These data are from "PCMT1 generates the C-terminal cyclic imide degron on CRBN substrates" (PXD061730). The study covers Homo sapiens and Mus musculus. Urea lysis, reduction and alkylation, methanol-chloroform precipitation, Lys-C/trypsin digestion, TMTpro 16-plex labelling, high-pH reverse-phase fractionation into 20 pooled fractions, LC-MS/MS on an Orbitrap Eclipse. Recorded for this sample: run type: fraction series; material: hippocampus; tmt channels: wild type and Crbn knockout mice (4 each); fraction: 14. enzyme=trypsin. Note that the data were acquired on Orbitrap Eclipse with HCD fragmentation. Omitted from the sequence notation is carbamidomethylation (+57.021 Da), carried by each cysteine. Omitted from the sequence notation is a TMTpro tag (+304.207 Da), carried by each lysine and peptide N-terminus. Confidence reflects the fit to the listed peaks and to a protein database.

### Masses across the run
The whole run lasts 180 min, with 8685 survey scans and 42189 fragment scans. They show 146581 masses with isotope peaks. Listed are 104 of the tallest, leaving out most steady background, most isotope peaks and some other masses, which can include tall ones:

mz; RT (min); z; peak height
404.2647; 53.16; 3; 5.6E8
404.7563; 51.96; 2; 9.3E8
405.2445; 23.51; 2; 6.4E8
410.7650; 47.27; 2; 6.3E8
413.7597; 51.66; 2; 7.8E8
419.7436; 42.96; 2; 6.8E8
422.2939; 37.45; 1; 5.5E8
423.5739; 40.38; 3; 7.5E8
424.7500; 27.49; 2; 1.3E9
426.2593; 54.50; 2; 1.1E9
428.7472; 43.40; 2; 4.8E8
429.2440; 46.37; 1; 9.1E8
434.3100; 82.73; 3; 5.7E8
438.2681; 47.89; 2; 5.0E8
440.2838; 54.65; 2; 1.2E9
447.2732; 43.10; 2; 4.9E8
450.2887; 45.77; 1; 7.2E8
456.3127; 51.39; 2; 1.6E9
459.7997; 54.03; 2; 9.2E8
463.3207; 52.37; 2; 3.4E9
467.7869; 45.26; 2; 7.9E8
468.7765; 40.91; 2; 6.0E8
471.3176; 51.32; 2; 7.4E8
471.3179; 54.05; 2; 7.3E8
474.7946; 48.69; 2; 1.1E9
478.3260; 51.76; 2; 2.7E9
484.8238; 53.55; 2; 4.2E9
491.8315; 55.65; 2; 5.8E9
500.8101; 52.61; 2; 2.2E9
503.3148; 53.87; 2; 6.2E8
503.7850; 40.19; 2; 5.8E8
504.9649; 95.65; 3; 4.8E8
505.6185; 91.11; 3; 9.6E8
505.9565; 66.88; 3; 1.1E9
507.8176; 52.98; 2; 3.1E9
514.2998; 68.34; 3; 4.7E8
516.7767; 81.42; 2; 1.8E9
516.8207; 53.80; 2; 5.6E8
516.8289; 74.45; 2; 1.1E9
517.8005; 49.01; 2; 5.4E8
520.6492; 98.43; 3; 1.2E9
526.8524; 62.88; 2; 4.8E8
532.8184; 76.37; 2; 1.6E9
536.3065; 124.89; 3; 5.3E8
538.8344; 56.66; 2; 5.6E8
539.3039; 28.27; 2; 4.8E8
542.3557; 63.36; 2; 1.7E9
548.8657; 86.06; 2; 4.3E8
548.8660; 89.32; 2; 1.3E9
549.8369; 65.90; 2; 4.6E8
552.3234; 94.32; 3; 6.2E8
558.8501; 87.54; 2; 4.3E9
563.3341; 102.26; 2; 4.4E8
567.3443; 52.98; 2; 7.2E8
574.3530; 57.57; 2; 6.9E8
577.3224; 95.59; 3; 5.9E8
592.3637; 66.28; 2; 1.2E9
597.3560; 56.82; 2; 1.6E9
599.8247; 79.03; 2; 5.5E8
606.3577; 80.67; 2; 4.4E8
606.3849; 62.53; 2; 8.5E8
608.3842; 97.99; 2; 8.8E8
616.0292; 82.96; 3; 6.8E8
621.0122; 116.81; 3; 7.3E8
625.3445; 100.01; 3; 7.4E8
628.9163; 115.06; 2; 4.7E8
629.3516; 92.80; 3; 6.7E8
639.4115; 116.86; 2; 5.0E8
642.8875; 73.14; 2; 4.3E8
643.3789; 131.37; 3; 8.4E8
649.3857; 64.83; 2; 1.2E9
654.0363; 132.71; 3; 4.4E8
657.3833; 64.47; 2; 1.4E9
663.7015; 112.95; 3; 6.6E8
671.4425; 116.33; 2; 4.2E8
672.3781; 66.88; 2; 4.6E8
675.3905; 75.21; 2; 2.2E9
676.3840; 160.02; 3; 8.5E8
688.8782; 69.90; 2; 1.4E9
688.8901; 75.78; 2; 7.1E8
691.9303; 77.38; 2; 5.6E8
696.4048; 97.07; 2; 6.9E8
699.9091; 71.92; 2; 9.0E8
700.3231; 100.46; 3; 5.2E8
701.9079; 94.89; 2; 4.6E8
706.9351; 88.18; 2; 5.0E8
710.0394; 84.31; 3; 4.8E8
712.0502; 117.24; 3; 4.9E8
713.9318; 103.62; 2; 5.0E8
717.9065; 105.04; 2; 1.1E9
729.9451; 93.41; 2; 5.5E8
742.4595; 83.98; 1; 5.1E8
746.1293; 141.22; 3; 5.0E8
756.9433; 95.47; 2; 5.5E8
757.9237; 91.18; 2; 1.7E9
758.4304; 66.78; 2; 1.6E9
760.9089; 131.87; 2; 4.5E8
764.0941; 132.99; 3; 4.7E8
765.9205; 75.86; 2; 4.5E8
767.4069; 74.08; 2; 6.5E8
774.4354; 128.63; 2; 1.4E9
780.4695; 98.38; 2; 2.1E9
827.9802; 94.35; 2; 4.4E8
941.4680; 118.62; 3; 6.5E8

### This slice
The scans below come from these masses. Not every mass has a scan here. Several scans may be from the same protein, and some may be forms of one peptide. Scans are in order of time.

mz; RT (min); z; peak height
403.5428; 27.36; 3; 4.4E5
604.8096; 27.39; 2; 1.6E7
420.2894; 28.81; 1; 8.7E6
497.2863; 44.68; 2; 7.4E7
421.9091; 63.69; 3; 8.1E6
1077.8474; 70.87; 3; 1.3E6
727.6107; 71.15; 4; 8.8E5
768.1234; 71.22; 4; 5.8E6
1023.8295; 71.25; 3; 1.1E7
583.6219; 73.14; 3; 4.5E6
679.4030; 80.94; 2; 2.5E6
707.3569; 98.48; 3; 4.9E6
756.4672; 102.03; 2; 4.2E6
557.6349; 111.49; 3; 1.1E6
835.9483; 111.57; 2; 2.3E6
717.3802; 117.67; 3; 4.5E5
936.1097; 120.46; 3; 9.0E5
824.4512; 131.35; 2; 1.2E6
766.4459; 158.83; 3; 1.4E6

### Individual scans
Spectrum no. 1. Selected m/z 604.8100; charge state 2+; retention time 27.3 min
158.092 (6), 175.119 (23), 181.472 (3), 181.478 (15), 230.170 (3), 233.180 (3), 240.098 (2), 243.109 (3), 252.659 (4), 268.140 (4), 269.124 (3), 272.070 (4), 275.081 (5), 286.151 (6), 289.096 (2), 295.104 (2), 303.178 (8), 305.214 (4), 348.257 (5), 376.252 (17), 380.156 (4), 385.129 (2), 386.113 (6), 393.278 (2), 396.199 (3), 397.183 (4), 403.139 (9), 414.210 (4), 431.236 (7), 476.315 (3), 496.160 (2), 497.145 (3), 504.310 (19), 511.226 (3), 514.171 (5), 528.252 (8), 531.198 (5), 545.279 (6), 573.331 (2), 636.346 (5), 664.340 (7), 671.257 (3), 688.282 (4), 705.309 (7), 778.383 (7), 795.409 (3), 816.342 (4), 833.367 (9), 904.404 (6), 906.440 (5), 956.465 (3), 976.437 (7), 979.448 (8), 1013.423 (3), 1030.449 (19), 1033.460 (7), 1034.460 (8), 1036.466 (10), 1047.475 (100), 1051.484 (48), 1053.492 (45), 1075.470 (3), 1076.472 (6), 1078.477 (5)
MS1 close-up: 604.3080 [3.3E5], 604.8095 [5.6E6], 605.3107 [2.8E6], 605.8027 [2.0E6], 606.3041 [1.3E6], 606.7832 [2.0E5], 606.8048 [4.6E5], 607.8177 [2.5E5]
Fragment assignments: y1-NH3 at 158.092; y1 at 175.119; y2-NH3 at 286.151; y2 at 303.178; intact tag at 305.214; a1 at 348.257; b1 at 376.252; QCN internal at 403.139; y3-NH3 at 414.210; y3 at 431.236; a2 at 476.315; b2 at 504.310; y4-NH3 at 528.252; QCNQ internal at 531.198; y4 at 545.279; a3 at 636.346; b3 at 664.340; y5-NH3 at 688.282; y5 at 705.309; b4 at 778.383; y6-NH3 at 816.342; y6 at 833.367; b5 at 906.440
Top candidate: AQCNQQR (very high, 99%)
Source protein: Agrin (Agrn, A2ASQ1)

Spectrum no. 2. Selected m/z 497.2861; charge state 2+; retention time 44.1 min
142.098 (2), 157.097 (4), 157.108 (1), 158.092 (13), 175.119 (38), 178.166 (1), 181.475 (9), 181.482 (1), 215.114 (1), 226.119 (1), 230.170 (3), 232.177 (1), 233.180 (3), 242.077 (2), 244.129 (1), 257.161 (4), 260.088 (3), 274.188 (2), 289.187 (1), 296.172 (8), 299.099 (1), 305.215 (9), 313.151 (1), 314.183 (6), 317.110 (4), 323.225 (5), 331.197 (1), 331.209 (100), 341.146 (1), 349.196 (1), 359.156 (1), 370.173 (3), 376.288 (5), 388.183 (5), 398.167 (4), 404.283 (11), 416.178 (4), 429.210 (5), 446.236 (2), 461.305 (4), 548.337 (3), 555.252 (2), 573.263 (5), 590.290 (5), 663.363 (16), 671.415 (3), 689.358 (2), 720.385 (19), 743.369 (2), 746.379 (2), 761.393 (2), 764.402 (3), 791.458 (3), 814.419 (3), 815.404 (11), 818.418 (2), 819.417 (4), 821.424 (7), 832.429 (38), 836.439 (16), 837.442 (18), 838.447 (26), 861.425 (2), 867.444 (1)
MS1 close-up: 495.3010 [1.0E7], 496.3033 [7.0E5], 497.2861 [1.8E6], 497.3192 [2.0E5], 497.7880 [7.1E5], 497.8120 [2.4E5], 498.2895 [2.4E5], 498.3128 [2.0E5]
Fragment assignments: GV internal at 157.097; y1-H2O at 157.108; y1-NH3 at 158.092; y1 at 175.119; GSD-H2O internal at 242.077; y2-NH3 at 257.161; GSD internal at 260.088; y2 at 274.188; intact tag at 305.215; y3-NH3 at 314.183; GSDG internal at 317.110; y3 at 331.209; SDGV internal at 359.156; a1 at 376.288; b1 at 404.283; y4-NH3 at 429.210; y4 at 446.236; b2 at 461.305; b3 at 548.337; y6-NH3 at 573.263; y6 at 590.290; b4 at 663.363; b5 at 720.385
Top candidate: VGSDGVR (very high, 99%)
Source protein: F-box/LRR-repeat protein 15 (Fbxl15, Q91W61)

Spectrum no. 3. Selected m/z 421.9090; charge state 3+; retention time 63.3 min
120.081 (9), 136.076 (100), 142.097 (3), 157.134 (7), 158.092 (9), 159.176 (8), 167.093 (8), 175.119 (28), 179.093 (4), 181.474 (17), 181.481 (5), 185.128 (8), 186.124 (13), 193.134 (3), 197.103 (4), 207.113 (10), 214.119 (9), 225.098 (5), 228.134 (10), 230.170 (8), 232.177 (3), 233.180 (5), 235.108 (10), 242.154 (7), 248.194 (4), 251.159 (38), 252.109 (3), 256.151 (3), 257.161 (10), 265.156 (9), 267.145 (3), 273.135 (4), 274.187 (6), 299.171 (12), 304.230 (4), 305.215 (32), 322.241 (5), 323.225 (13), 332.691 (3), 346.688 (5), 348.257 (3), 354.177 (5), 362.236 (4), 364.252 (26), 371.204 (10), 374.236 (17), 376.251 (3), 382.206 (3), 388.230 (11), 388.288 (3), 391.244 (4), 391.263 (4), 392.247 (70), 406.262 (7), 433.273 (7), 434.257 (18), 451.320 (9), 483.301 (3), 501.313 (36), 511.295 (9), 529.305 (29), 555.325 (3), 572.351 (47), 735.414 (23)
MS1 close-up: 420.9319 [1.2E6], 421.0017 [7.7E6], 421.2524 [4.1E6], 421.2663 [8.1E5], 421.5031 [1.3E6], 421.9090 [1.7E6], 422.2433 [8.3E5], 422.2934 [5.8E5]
Fragment assignments: immonium Y at 136.076; AL-CO internal at 157.134; y1-NH3 at 158.092; y1 at 175.119; AL internal at 185.128; NV-CO internal at 186.124; YA-CO internal at 207.113; NV internal at 214.119; LN internal at 228.134; YA internal at 235.108; y4(2+) at 251.159; b2-H2O(2+) at 256.151; y2-NH3 at 257.161; b2(2+) at 265.156; y2 at 274.187; ALN internal at 299.171; intact tag at 305.215; b3(2+) at 346.688; a1 at 364.252; y3-NH3 at 371.204; b4(2+) at 382.206; y3 at 388.230; b1 at 392.247; y4-H2O at 483.301; y4 at 501.313; b2-H2O at 511.295; b2 at 529.305; y5-NH3 at 555.325; y5 at 572.351; y6 at 735.414
Top candidate: SHYALNVR (very high, 99%)
Source protein: Neuronal cell adhesion molecule (Nrcam, Q810U4)

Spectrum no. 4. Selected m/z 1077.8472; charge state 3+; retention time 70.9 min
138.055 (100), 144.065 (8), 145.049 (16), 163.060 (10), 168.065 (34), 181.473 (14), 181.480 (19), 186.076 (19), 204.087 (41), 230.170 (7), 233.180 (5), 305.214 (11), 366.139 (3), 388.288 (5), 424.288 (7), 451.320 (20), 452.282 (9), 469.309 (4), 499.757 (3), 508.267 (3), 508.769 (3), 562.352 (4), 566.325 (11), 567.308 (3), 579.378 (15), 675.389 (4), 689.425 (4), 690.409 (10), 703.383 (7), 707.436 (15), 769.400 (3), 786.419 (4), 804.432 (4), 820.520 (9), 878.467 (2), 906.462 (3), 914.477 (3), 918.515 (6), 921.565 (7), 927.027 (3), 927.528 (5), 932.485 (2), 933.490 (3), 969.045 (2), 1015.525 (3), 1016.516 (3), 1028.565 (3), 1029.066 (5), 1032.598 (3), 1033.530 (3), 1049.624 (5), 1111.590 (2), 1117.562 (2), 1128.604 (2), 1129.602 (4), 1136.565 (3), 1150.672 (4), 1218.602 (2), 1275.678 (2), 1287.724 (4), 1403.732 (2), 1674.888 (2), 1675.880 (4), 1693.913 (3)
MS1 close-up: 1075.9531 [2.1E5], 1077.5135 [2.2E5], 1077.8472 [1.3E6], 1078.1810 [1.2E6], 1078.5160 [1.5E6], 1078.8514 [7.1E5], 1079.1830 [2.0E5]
Fragment assignments: HexNAc fragment at 138.055; HexNAc fragment at 144.065; HexNAc-2H2O at 168.065; HexNAc-H2O at 186.076; HexNAc at 204.087; intact tag at 305.214; HexHexNAc at 366.139; a1 at 424.288; y1 at 451.320; b1 at 452.282; b6-H2O(2+) at 508.267; y2-NH3 at 562.352; b2 at 566.325; y2 at 579.378; a3 at 675.389; y3-H2O at 689.425; y3-NH3 at 690.409; b3 at 703.383; y3 at 707.436; b4-H2O at 786.419; b4 at 804.432; y4 at 820.520; b5-H2O at 914.477; y5 at 921.565; Y0(2+) at 927.027; Y0(2+) iso1 at 927.528; b5 at 932.485; b6-H2O at 1015.525; b6-NH3 at 1016.516; Y1(2+) at 1028.565; Y1(2+) iso1 at 1029.066; y6-NH3 at 1032.598; b6 at 1033.530; y6 at 1049.624; b7-H2O at 1128.604; b7-NH3 at 1129.602; y7 at 1150.672; y8 at 1287.724
Top candidate: FNHTQTIQQK carrying about 1378 Da of N-glycan of unsettled composition (high, 90%)
Source protein: Neuronal cell adhesion molecule (Nrcam, Q810U4)

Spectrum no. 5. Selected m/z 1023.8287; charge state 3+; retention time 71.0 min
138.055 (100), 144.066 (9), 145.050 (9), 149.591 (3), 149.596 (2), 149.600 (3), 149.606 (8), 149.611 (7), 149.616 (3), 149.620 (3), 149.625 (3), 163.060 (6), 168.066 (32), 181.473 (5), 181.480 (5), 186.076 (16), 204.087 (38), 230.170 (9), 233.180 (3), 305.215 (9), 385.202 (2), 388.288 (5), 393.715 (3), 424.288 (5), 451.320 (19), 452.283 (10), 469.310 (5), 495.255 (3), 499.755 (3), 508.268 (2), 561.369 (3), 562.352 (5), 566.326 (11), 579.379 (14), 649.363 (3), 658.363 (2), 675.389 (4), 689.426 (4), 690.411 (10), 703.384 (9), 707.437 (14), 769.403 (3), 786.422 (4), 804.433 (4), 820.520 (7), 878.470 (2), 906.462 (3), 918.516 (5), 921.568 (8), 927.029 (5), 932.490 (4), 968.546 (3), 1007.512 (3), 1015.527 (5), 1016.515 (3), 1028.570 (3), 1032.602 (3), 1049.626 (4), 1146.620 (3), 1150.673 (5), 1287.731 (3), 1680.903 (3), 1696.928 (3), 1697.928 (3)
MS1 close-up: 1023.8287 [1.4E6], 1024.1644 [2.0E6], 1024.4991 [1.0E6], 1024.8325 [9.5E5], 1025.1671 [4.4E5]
Fragment assignments: HexNAc fragment at 138.055; HexNAc fragment at 144.066; HexNAc-2H2O at 168.066; HexNAc-H2O at 186.076; HexNAc at 204.087; intact tag at 305.215; b4-H2O(2+) at 393.715; a1 at 424.288; y1 at 451.320; b1 at 452.283; b6-H2O(2+) at 508.268; y2-H2O at 561.369; y2-NH3 at 562.352; b2 at 566.326; y2 at 579.379; a3 at 675.389; y3-H2O at 689.426; y3-NH3 at 690.411; b3 at 703.384; y3 at 707.437; b4-H2O at 786.422; b4 at 804.433; y4 at 820.520; y5 at 921.568; Y0(2+) at 927.029; b5 at 932.490; b6-H2O at 1015.527; b6-NH3 at 1016.515; Y1(2+) at 1028.570; y6-NH3 at 1032.602; y6 at 1049.626; b7 at 1146.620; y7 at 1150.673; y8 at 1287.731
Top candidate: FNHTQTIQQK carrying about 1216 Da of N-glycan of unsettled composition (high, 90%)
Source protein: Neuronal cell adhesion molecule (Nrcam, Q810U4)

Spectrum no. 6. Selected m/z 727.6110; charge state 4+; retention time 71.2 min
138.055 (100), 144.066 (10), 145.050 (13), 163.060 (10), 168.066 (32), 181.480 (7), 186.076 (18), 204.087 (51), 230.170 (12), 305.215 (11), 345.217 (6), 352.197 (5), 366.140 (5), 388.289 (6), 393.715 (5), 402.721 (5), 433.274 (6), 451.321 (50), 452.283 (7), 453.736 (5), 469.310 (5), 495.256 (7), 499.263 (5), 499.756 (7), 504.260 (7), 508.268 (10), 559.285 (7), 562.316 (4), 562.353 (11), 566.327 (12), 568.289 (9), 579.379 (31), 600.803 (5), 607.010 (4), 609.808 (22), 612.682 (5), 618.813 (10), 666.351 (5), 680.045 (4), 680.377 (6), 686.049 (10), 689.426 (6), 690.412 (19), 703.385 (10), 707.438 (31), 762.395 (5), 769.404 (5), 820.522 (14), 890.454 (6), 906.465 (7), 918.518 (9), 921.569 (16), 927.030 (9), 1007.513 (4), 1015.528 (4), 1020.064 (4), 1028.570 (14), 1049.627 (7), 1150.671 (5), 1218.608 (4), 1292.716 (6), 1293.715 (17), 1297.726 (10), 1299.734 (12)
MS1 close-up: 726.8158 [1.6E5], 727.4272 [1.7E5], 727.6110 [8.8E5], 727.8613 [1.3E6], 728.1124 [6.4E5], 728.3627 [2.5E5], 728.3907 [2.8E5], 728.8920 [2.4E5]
Fragment assignments: HexNAc fragment at 138.055; HexNAc fragment at 144.066; HexNAc-2H2O at 168.066; HexNAc-H2O at 186.076; HexNAc at 204.087; intact tag at 305.215; b3(2+) at 352.197; HexHexNAc at 366.140; b4-H2O(2+) at 393.715; b4(2+) at 402.721; y1 at 451.321; b1 at 452.283; b6-H2O(2+) at 508.268; y2-NH3 at 562.353; b2 at 566.327; y2 at 579.379; Y1(3+) at 686.049; y3-H2O at 689.426; y3-NH3 at 690.412; b3 at 703.385; y3 at 707.438; y4 at 820.522; y5 at 921.569; Y0(2+) at 927.030; b6-H2O at 1015.528; Y1(2+) at 1028.570; y6 at 1049.627; y7 at 1150.671
Top candidate: FN[Glycan:HexNAc2Hex4]HTQTIQQK (high, 90%)
Source protein: Neuronal cell adhesion molecule (Nrcam, Q810U4)

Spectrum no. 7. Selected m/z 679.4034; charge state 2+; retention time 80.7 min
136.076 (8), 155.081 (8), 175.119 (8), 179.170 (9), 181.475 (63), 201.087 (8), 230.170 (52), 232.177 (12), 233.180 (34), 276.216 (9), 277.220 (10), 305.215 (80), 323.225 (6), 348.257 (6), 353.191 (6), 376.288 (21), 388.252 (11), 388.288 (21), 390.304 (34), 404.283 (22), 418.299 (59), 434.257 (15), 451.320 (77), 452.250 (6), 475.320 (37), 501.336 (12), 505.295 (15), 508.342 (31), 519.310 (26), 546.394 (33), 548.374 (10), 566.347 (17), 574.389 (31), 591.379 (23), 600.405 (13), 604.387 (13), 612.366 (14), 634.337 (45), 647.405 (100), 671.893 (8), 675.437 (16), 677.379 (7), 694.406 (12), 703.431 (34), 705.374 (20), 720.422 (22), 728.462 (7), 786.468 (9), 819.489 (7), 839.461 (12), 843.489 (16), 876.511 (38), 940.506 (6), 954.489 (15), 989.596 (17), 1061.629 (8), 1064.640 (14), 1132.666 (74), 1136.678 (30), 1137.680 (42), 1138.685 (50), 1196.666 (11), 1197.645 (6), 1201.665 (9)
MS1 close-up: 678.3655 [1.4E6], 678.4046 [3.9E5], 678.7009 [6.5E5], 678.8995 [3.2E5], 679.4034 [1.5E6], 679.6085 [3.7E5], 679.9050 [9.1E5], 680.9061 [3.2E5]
Fragment assignments: intact tag at 305.215; a1 at 390.304; b1 at 418.299; y1 at 451.320; b2 at 475.320; y2 at 508.342; a3 at 546.394; b3 at 574.389; y3-CH4SO at 591.379; precursor-CH4SO(2+) at 647.405; a4 at 675.437; b4 at 703.431; y4-CH4SO at 720.422; b5-CH4SO at 786.468; y5-CH4SO at 819.489; b6-CH4SO at 843.489; y6-CH4SO at 876.511; y6 at 940.506
Top candidate: LGVEM[Oxidation]GK (very high, 99%)
Source protein: Phosphoribosyl pyrophosphate synthase-associated protein 2 (Prpsap2, Q8R574)

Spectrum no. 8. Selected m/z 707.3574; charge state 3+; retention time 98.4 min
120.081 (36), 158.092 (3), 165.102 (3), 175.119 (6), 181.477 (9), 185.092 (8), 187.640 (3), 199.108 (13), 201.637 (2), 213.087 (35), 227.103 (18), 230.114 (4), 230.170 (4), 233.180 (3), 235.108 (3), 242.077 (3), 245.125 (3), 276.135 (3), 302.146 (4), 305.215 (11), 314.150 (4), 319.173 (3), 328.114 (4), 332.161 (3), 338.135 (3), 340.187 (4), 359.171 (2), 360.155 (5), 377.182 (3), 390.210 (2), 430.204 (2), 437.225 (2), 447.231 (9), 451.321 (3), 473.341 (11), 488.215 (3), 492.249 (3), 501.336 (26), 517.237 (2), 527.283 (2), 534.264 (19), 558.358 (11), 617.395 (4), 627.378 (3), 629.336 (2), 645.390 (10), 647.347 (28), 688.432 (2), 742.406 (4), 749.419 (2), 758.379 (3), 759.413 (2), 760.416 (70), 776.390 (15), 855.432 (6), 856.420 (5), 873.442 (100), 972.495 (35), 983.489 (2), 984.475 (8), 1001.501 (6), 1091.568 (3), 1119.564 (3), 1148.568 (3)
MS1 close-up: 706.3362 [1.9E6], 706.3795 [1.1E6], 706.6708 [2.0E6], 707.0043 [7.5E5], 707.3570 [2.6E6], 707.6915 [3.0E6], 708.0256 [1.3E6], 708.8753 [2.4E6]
Fragment assignments: immonium F at 120.081; y1-NH3 at 158.092; y1 at 175.119; DP-CO internal at 185.092; PE-CO internal at 199.108; DP internal at 213.087; PE internal at 227.103; y2-NH3 at 245.125; FQ internal at 276.135; y3-NH3 at 302.146; intact tag at 305.215; y3 at 319.173; DPD internal at 328.114; PEL internal at 340.187; PDF internal at 360.155; y4 at 390.210; y5-NH3 at 430.204; y9(2+) at 437.225; y5 at 447.231; a2 at 473.341; PDFQ internal at 488.215; y10-H2O(2+) at 492.249; b2 at 501.336; y6-NH3 at 517.237; y6 at 534.264; b3 at 558.358; a4 at 617.395; b4-H2O at 627.378; y7-H2O at 629.336; b4 at 645.390; y7 at 647.347; b5-H2O at 742.406; y8-H2O at 758.379; b5 at 760.416; y8 at 776.390; y9-H2O at 855.432; y9-NH3 at 856.420; y9 at 873.442; b7 at 972.495; y10-H2O at 983.489; y10-NH3 at 984.475; y10 at 1001.501; a8 at 1091.568; b8 at 1119.564; y11 at 1148.568
Top candidate: PVGSDPDFQPELSGAGSR (very high, 99%)
Source protein: Thioredoxin-like protein 1 (Txnl1, Q8CDN6)

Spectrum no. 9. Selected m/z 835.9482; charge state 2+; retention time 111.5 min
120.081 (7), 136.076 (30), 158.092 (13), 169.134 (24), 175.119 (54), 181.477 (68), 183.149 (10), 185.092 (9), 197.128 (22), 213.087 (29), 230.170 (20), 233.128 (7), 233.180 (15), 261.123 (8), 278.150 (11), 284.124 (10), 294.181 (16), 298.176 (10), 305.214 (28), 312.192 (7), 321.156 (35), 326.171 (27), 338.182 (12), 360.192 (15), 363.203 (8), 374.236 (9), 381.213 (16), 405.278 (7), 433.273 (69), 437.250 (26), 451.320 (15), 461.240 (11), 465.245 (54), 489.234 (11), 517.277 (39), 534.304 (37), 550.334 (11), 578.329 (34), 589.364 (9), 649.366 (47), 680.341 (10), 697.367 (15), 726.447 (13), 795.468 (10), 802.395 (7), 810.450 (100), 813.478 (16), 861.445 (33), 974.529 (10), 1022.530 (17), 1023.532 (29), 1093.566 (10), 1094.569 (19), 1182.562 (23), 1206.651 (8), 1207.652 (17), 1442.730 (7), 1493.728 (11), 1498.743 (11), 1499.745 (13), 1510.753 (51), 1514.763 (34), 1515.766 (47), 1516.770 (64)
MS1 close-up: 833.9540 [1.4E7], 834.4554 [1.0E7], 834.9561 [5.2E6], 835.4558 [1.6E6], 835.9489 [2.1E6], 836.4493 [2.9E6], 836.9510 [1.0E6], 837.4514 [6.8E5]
Fragment assignments: immonium Y at 136.076; y1-NH3 at 158.092; PV-CO internal at 169.134; y1 at 175.119; PD-CO internal at 185.092; PV internal at 197.128; PD internal at 213.087; YP-CO internal at 233.128; YP internal at 261.123; APD internal at 284.124; intact tag at 305.214; y2-NH3 at 321.156; PDI internal at 326.171; y2 at 338.182; YPV internal at 360.192; y3 at 437.250; b1 at 465.245; PDIY internal at 489.234; y4-NH3 at 517.277; y4 at 534.304; a2 at 550.334; b2 at 578.329; b3 at 649.366; y5-NH3 at 680.341; y5 at 697.367; y6 at 810.450; b5 at 861.445; b6 at 974.529; y8 at 1022.530; y9 at 1093.566; y10 at 1206.651
Top candidate: CLAPDIYPVYR (very high, 99%)
Source protein: Vascular cell adhesion protein 1 (Vcam1, P29533)

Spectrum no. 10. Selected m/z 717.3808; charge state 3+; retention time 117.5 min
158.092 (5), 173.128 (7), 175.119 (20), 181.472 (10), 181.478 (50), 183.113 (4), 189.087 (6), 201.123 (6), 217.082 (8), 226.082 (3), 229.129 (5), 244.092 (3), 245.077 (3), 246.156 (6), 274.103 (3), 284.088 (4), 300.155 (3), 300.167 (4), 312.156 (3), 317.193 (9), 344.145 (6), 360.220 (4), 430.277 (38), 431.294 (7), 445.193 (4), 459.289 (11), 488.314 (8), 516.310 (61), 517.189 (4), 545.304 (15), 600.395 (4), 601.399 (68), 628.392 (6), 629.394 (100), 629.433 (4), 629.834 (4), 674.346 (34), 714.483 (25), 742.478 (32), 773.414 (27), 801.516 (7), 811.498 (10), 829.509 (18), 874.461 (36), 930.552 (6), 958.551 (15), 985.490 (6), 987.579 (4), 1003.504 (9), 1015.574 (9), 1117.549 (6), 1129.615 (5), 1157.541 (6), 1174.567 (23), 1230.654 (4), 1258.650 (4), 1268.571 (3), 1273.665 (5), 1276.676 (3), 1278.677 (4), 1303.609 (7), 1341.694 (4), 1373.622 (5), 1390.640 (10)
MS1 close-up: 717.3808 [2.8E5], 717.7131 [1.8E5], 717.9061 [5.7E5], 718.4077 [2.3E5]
Fragment assignments: nothing assigned
Top candidate: no reliable match

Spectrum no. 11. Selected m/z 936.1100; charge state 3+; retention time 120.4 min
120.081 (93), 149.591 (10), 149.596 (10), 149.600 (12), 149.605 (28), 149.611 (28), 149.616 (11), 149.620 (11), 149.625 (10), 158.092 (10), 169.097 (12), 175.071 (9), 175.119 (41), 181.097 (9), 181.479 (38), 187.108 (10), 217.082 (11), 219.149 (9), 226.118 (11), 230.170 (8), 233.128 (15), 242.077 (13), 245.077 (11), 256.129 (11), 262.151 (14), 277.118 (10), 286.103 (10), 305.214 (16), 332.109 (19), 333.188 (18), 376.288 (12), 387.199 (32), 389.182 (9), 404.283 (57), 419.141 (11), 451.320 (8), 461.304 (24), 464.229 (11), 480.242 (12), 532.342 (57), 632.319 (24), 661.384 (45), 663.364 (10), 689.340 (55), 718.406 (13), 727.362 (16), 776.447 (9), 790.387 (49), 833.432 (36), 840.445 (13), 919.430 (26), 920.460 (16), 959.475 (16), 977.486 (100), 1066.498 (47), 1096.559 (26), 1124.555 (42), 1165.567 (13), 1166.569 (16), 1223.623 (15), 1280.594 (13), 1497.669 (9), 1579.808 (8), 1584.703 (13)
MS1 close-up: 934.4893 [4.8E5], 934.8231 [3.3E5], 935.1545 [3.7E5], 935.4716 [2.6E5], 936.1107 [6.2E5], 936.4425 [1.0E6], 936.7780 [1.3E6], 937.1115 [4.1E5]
Fragment assignments: immonium F at 120.081; y1-NH3 at 158.092; PA internal at 169.097; SS internal at 175.071; y1 at 175.119; VS internal at 187.108; SE internal at 217.082; GPA internal at 226.118; ED internal at 245.077; TGP internal at 256.129; y2 at 262.151; FE internal at 277.118; intact tag at 305.214; SED internal at 332.109; y3 at 333.188; a1 at 376.288; b1 at 404.283; SSED internal at 419.141; b2 at 461.304; y4 at 464.229; b3 at 532.342; y6 at 632.319; b4 at 661.384; y7 at 689.340; b5 at 718.406; y8 at 790.387; b6 at 833.432; y9 at 919.430; b7 at 920.460; b8-H2O at 959.475; b8 at 977.486; y10 at 1066.498; a9 at 1096.559; b9 at 1124.555; y11 at 1165.567; y11 iso1 at 1166.569; b10 at 1223.623; y12 at 1280.594
Top candidate: VGAEGDSGFVSSEDVFETGPAMASR (very high, 99%)
Source protein: Neuronal cell adhesion molecule (Nrcam, Q810U4)
Further peaks fit a co-eluting peptide: TM[Oxidation]SSIPYQPTPTLGLNLGNDPDR (3+, m/z 936.48): y3 at 387.199; b4 at 727.362; b5 at 840.445; y15 at 1579.808

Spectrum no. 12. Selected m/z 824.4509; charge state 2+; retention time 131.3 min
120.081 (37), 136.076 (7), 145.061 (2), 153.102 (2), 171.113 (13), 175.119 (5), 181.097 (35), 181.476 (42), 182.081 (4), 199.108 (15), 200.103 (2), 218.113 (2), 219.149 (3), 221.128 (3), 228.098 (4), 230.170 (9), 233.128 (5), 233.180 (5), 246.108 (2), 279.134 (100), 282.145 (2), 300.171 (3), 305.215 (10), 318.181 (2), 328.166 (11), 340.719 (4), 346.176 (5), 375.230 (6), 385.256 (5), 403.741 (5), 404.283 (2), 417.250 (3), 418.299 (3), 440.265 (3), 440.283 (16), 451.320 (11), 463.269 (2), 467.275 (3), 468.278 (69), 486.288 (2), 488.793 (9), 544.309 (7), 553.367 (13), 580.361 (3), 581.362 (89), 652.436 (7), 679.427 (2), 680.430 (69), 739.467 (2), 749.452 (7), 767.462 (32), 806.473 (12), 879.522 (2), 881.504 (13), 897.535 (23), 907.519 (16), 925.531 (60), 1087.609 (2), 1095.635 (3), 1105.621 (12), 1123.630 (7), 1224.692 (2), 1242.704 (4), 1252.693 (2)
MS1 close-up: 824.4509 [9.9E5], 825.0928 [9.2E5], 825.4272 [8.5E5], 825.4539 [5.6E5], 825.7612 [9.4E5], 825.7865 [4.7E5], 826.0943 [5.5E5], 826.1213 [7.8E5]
Fragment assignments: immonium F at 120.081; immonium Y at 136.076; SG internal at 145.061; TP-CO internal at 171.113; TP-H2O internal at 181.097; y1 at 182.081; TP internal at 199.108; SGT-H2O internal at 228.098; SGT internal at 246.108; y2 at 279.134; intact tag at 305.215; PTF-H2O internal at 328.166; PTF internal at 346.176; a1 at 440.283; b1 at 468.278; a2 at 553.367; b2 at 581.362; a3 at 652.436; b3 at 680.430; a4 at 739.467; b4-H2O at 749.452; b4 at 767.462; b5-H2O at 806.473; a6 at 897.535; b6-H2O at 907.519; b6 at 925.531; a8 at 1095.635; b8-H2O at 1105.621; b8 at 1123.630; b9-H2O at 1252.693
Top candidate: YIVSGTPTFVPY (very high, 99%)
Source protein: Neuronal cell adhesion molecule (Nrcam, Q810U4)

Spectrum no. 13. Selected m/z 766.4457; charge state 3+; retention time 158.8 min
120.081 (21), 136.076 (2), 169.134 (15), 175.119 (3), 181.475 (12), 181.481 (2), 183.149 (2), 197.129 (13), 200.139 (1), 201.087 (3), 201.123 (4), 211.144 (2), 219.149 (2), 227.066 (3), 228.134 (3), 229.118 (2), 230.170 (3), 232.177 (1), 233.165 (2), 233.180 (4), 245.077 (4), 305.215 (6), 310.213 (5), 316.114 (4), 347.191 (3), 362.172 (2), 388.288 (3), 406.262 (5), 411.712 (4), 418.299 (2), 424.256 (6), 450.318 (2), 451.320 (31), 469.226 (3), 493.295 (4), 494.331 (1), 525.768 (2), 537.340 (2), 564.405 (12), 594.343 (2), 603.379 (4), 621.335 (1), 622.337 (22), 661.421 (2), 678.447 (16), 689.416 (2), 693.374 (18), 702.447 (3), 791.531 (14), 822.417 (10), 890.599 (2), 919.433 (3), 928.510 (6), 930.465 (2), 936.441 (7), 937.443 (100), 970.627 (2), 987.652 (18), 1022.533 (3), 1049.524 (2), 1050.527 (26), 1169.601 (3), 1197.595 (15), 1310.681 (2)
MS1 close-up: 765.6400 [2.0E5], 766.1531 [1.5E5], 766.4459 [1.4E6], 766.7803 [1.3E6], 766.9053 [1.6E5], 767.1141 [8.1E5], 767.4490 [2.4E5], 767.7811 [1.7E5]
Fragment assignments: immonium F at 120.081; PV-CO internal at 169.134; IP-CO internal at 183.149; PV internal at 197.129; LN-CO internal at 200.139; EA internal at 201.087; DI-CO internal at 201.123; IP internal at 211.144; ED-H2O internal at 227.066; LN internal at 228.134; DI internal at 229.118; ED internal at 245.077; intact tag at 305.215; IPV internal at 310.213; AED internal at 316.114; b1 at 406.262; PVLN internal at 424.256; y1 at 451.320; b2 at 493.295; y6(2+) at 494.331; PVLNI internal at 537.340; y2 at 564.405; a3 at 594.343; b3 at 622.337; y3-NH3 at 661.421; y3 at 678.447; b4 at 693.374; y4 at 791.531; b5 at 822.417; y5 at 890.599; b6-H2O at 919.433; b6 at 937.443; y6-NH3 at 970.627; y6 at 987.652; a7 at 1022.533; b7 at 1050.527; a8 at 1169.601; b8 at 1197.595; b9 at 1310.681
Top candidate: TSEAEDIFIPVLNIK (very high, 99%)
Source protein: Exopolyphosphatase PRUNE1 (Prune1, Q8BIW1)

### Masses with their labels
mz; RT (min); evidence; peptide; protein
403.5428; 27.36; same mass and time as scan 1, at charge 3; AQCNQQR; Agrn
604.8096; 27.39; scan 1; AQCNQQR; Agrn
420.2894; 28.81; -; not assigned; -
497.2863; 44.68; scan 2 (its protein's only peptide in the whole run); VGSDGVR; Fbxl15 (rests on one peptide)
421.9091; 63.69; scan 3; SHYALNVR; Nrcam
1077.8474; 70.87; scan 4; FNHTQTIQQK, glycosylated (about 1378 Da of glycan, composition uncertain); Nrcam
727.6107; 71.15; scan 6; FN[Glycan:HexNAc2Hex4]HTQTIQQK; Nrcam
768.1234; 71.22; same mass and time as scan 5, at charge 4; FNHTQTIQQK carrying about 1216 Da of N-glycan of unsettled composition; Nrcam
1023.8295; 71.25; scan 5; FNHTQTIQQK plus an N-glycan near 1216 Da; its composition is open; Nrcam
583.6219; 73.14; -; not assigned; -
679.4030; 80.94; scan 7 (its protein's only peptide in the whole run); LGVEM[Oxidation]GK; Prpsap2 (rests on one peptide)
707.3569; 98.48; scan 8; PVGSDPDFQPELSGAGSR; Txnl1
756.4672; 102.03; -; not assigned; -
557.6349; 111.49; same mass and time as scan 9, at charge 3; CLAPDIYPVYR; Vcam1
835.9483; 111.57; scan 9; CLAPDIYPVYR; Vcam1
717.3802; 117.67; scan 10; not assigned; -
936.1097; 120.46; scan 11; VGAEGDSGFVSSEDVFETGPAMASR; Nrcam
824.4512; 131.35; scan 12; YIVSGTPTFVPY; Nrcam
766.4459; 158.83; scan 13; TSEAEDIFIPVLNIK; Prune1

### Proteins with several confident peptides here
- Scans 3, 4, 5, 6, 11 and 12: 4 peptides of Neuronal cell adhesion molecule (Nrcam, Q810U4). These scans cover residues 216-225, 800-811, 916-923 and 1088-1112 of its 1256 residues.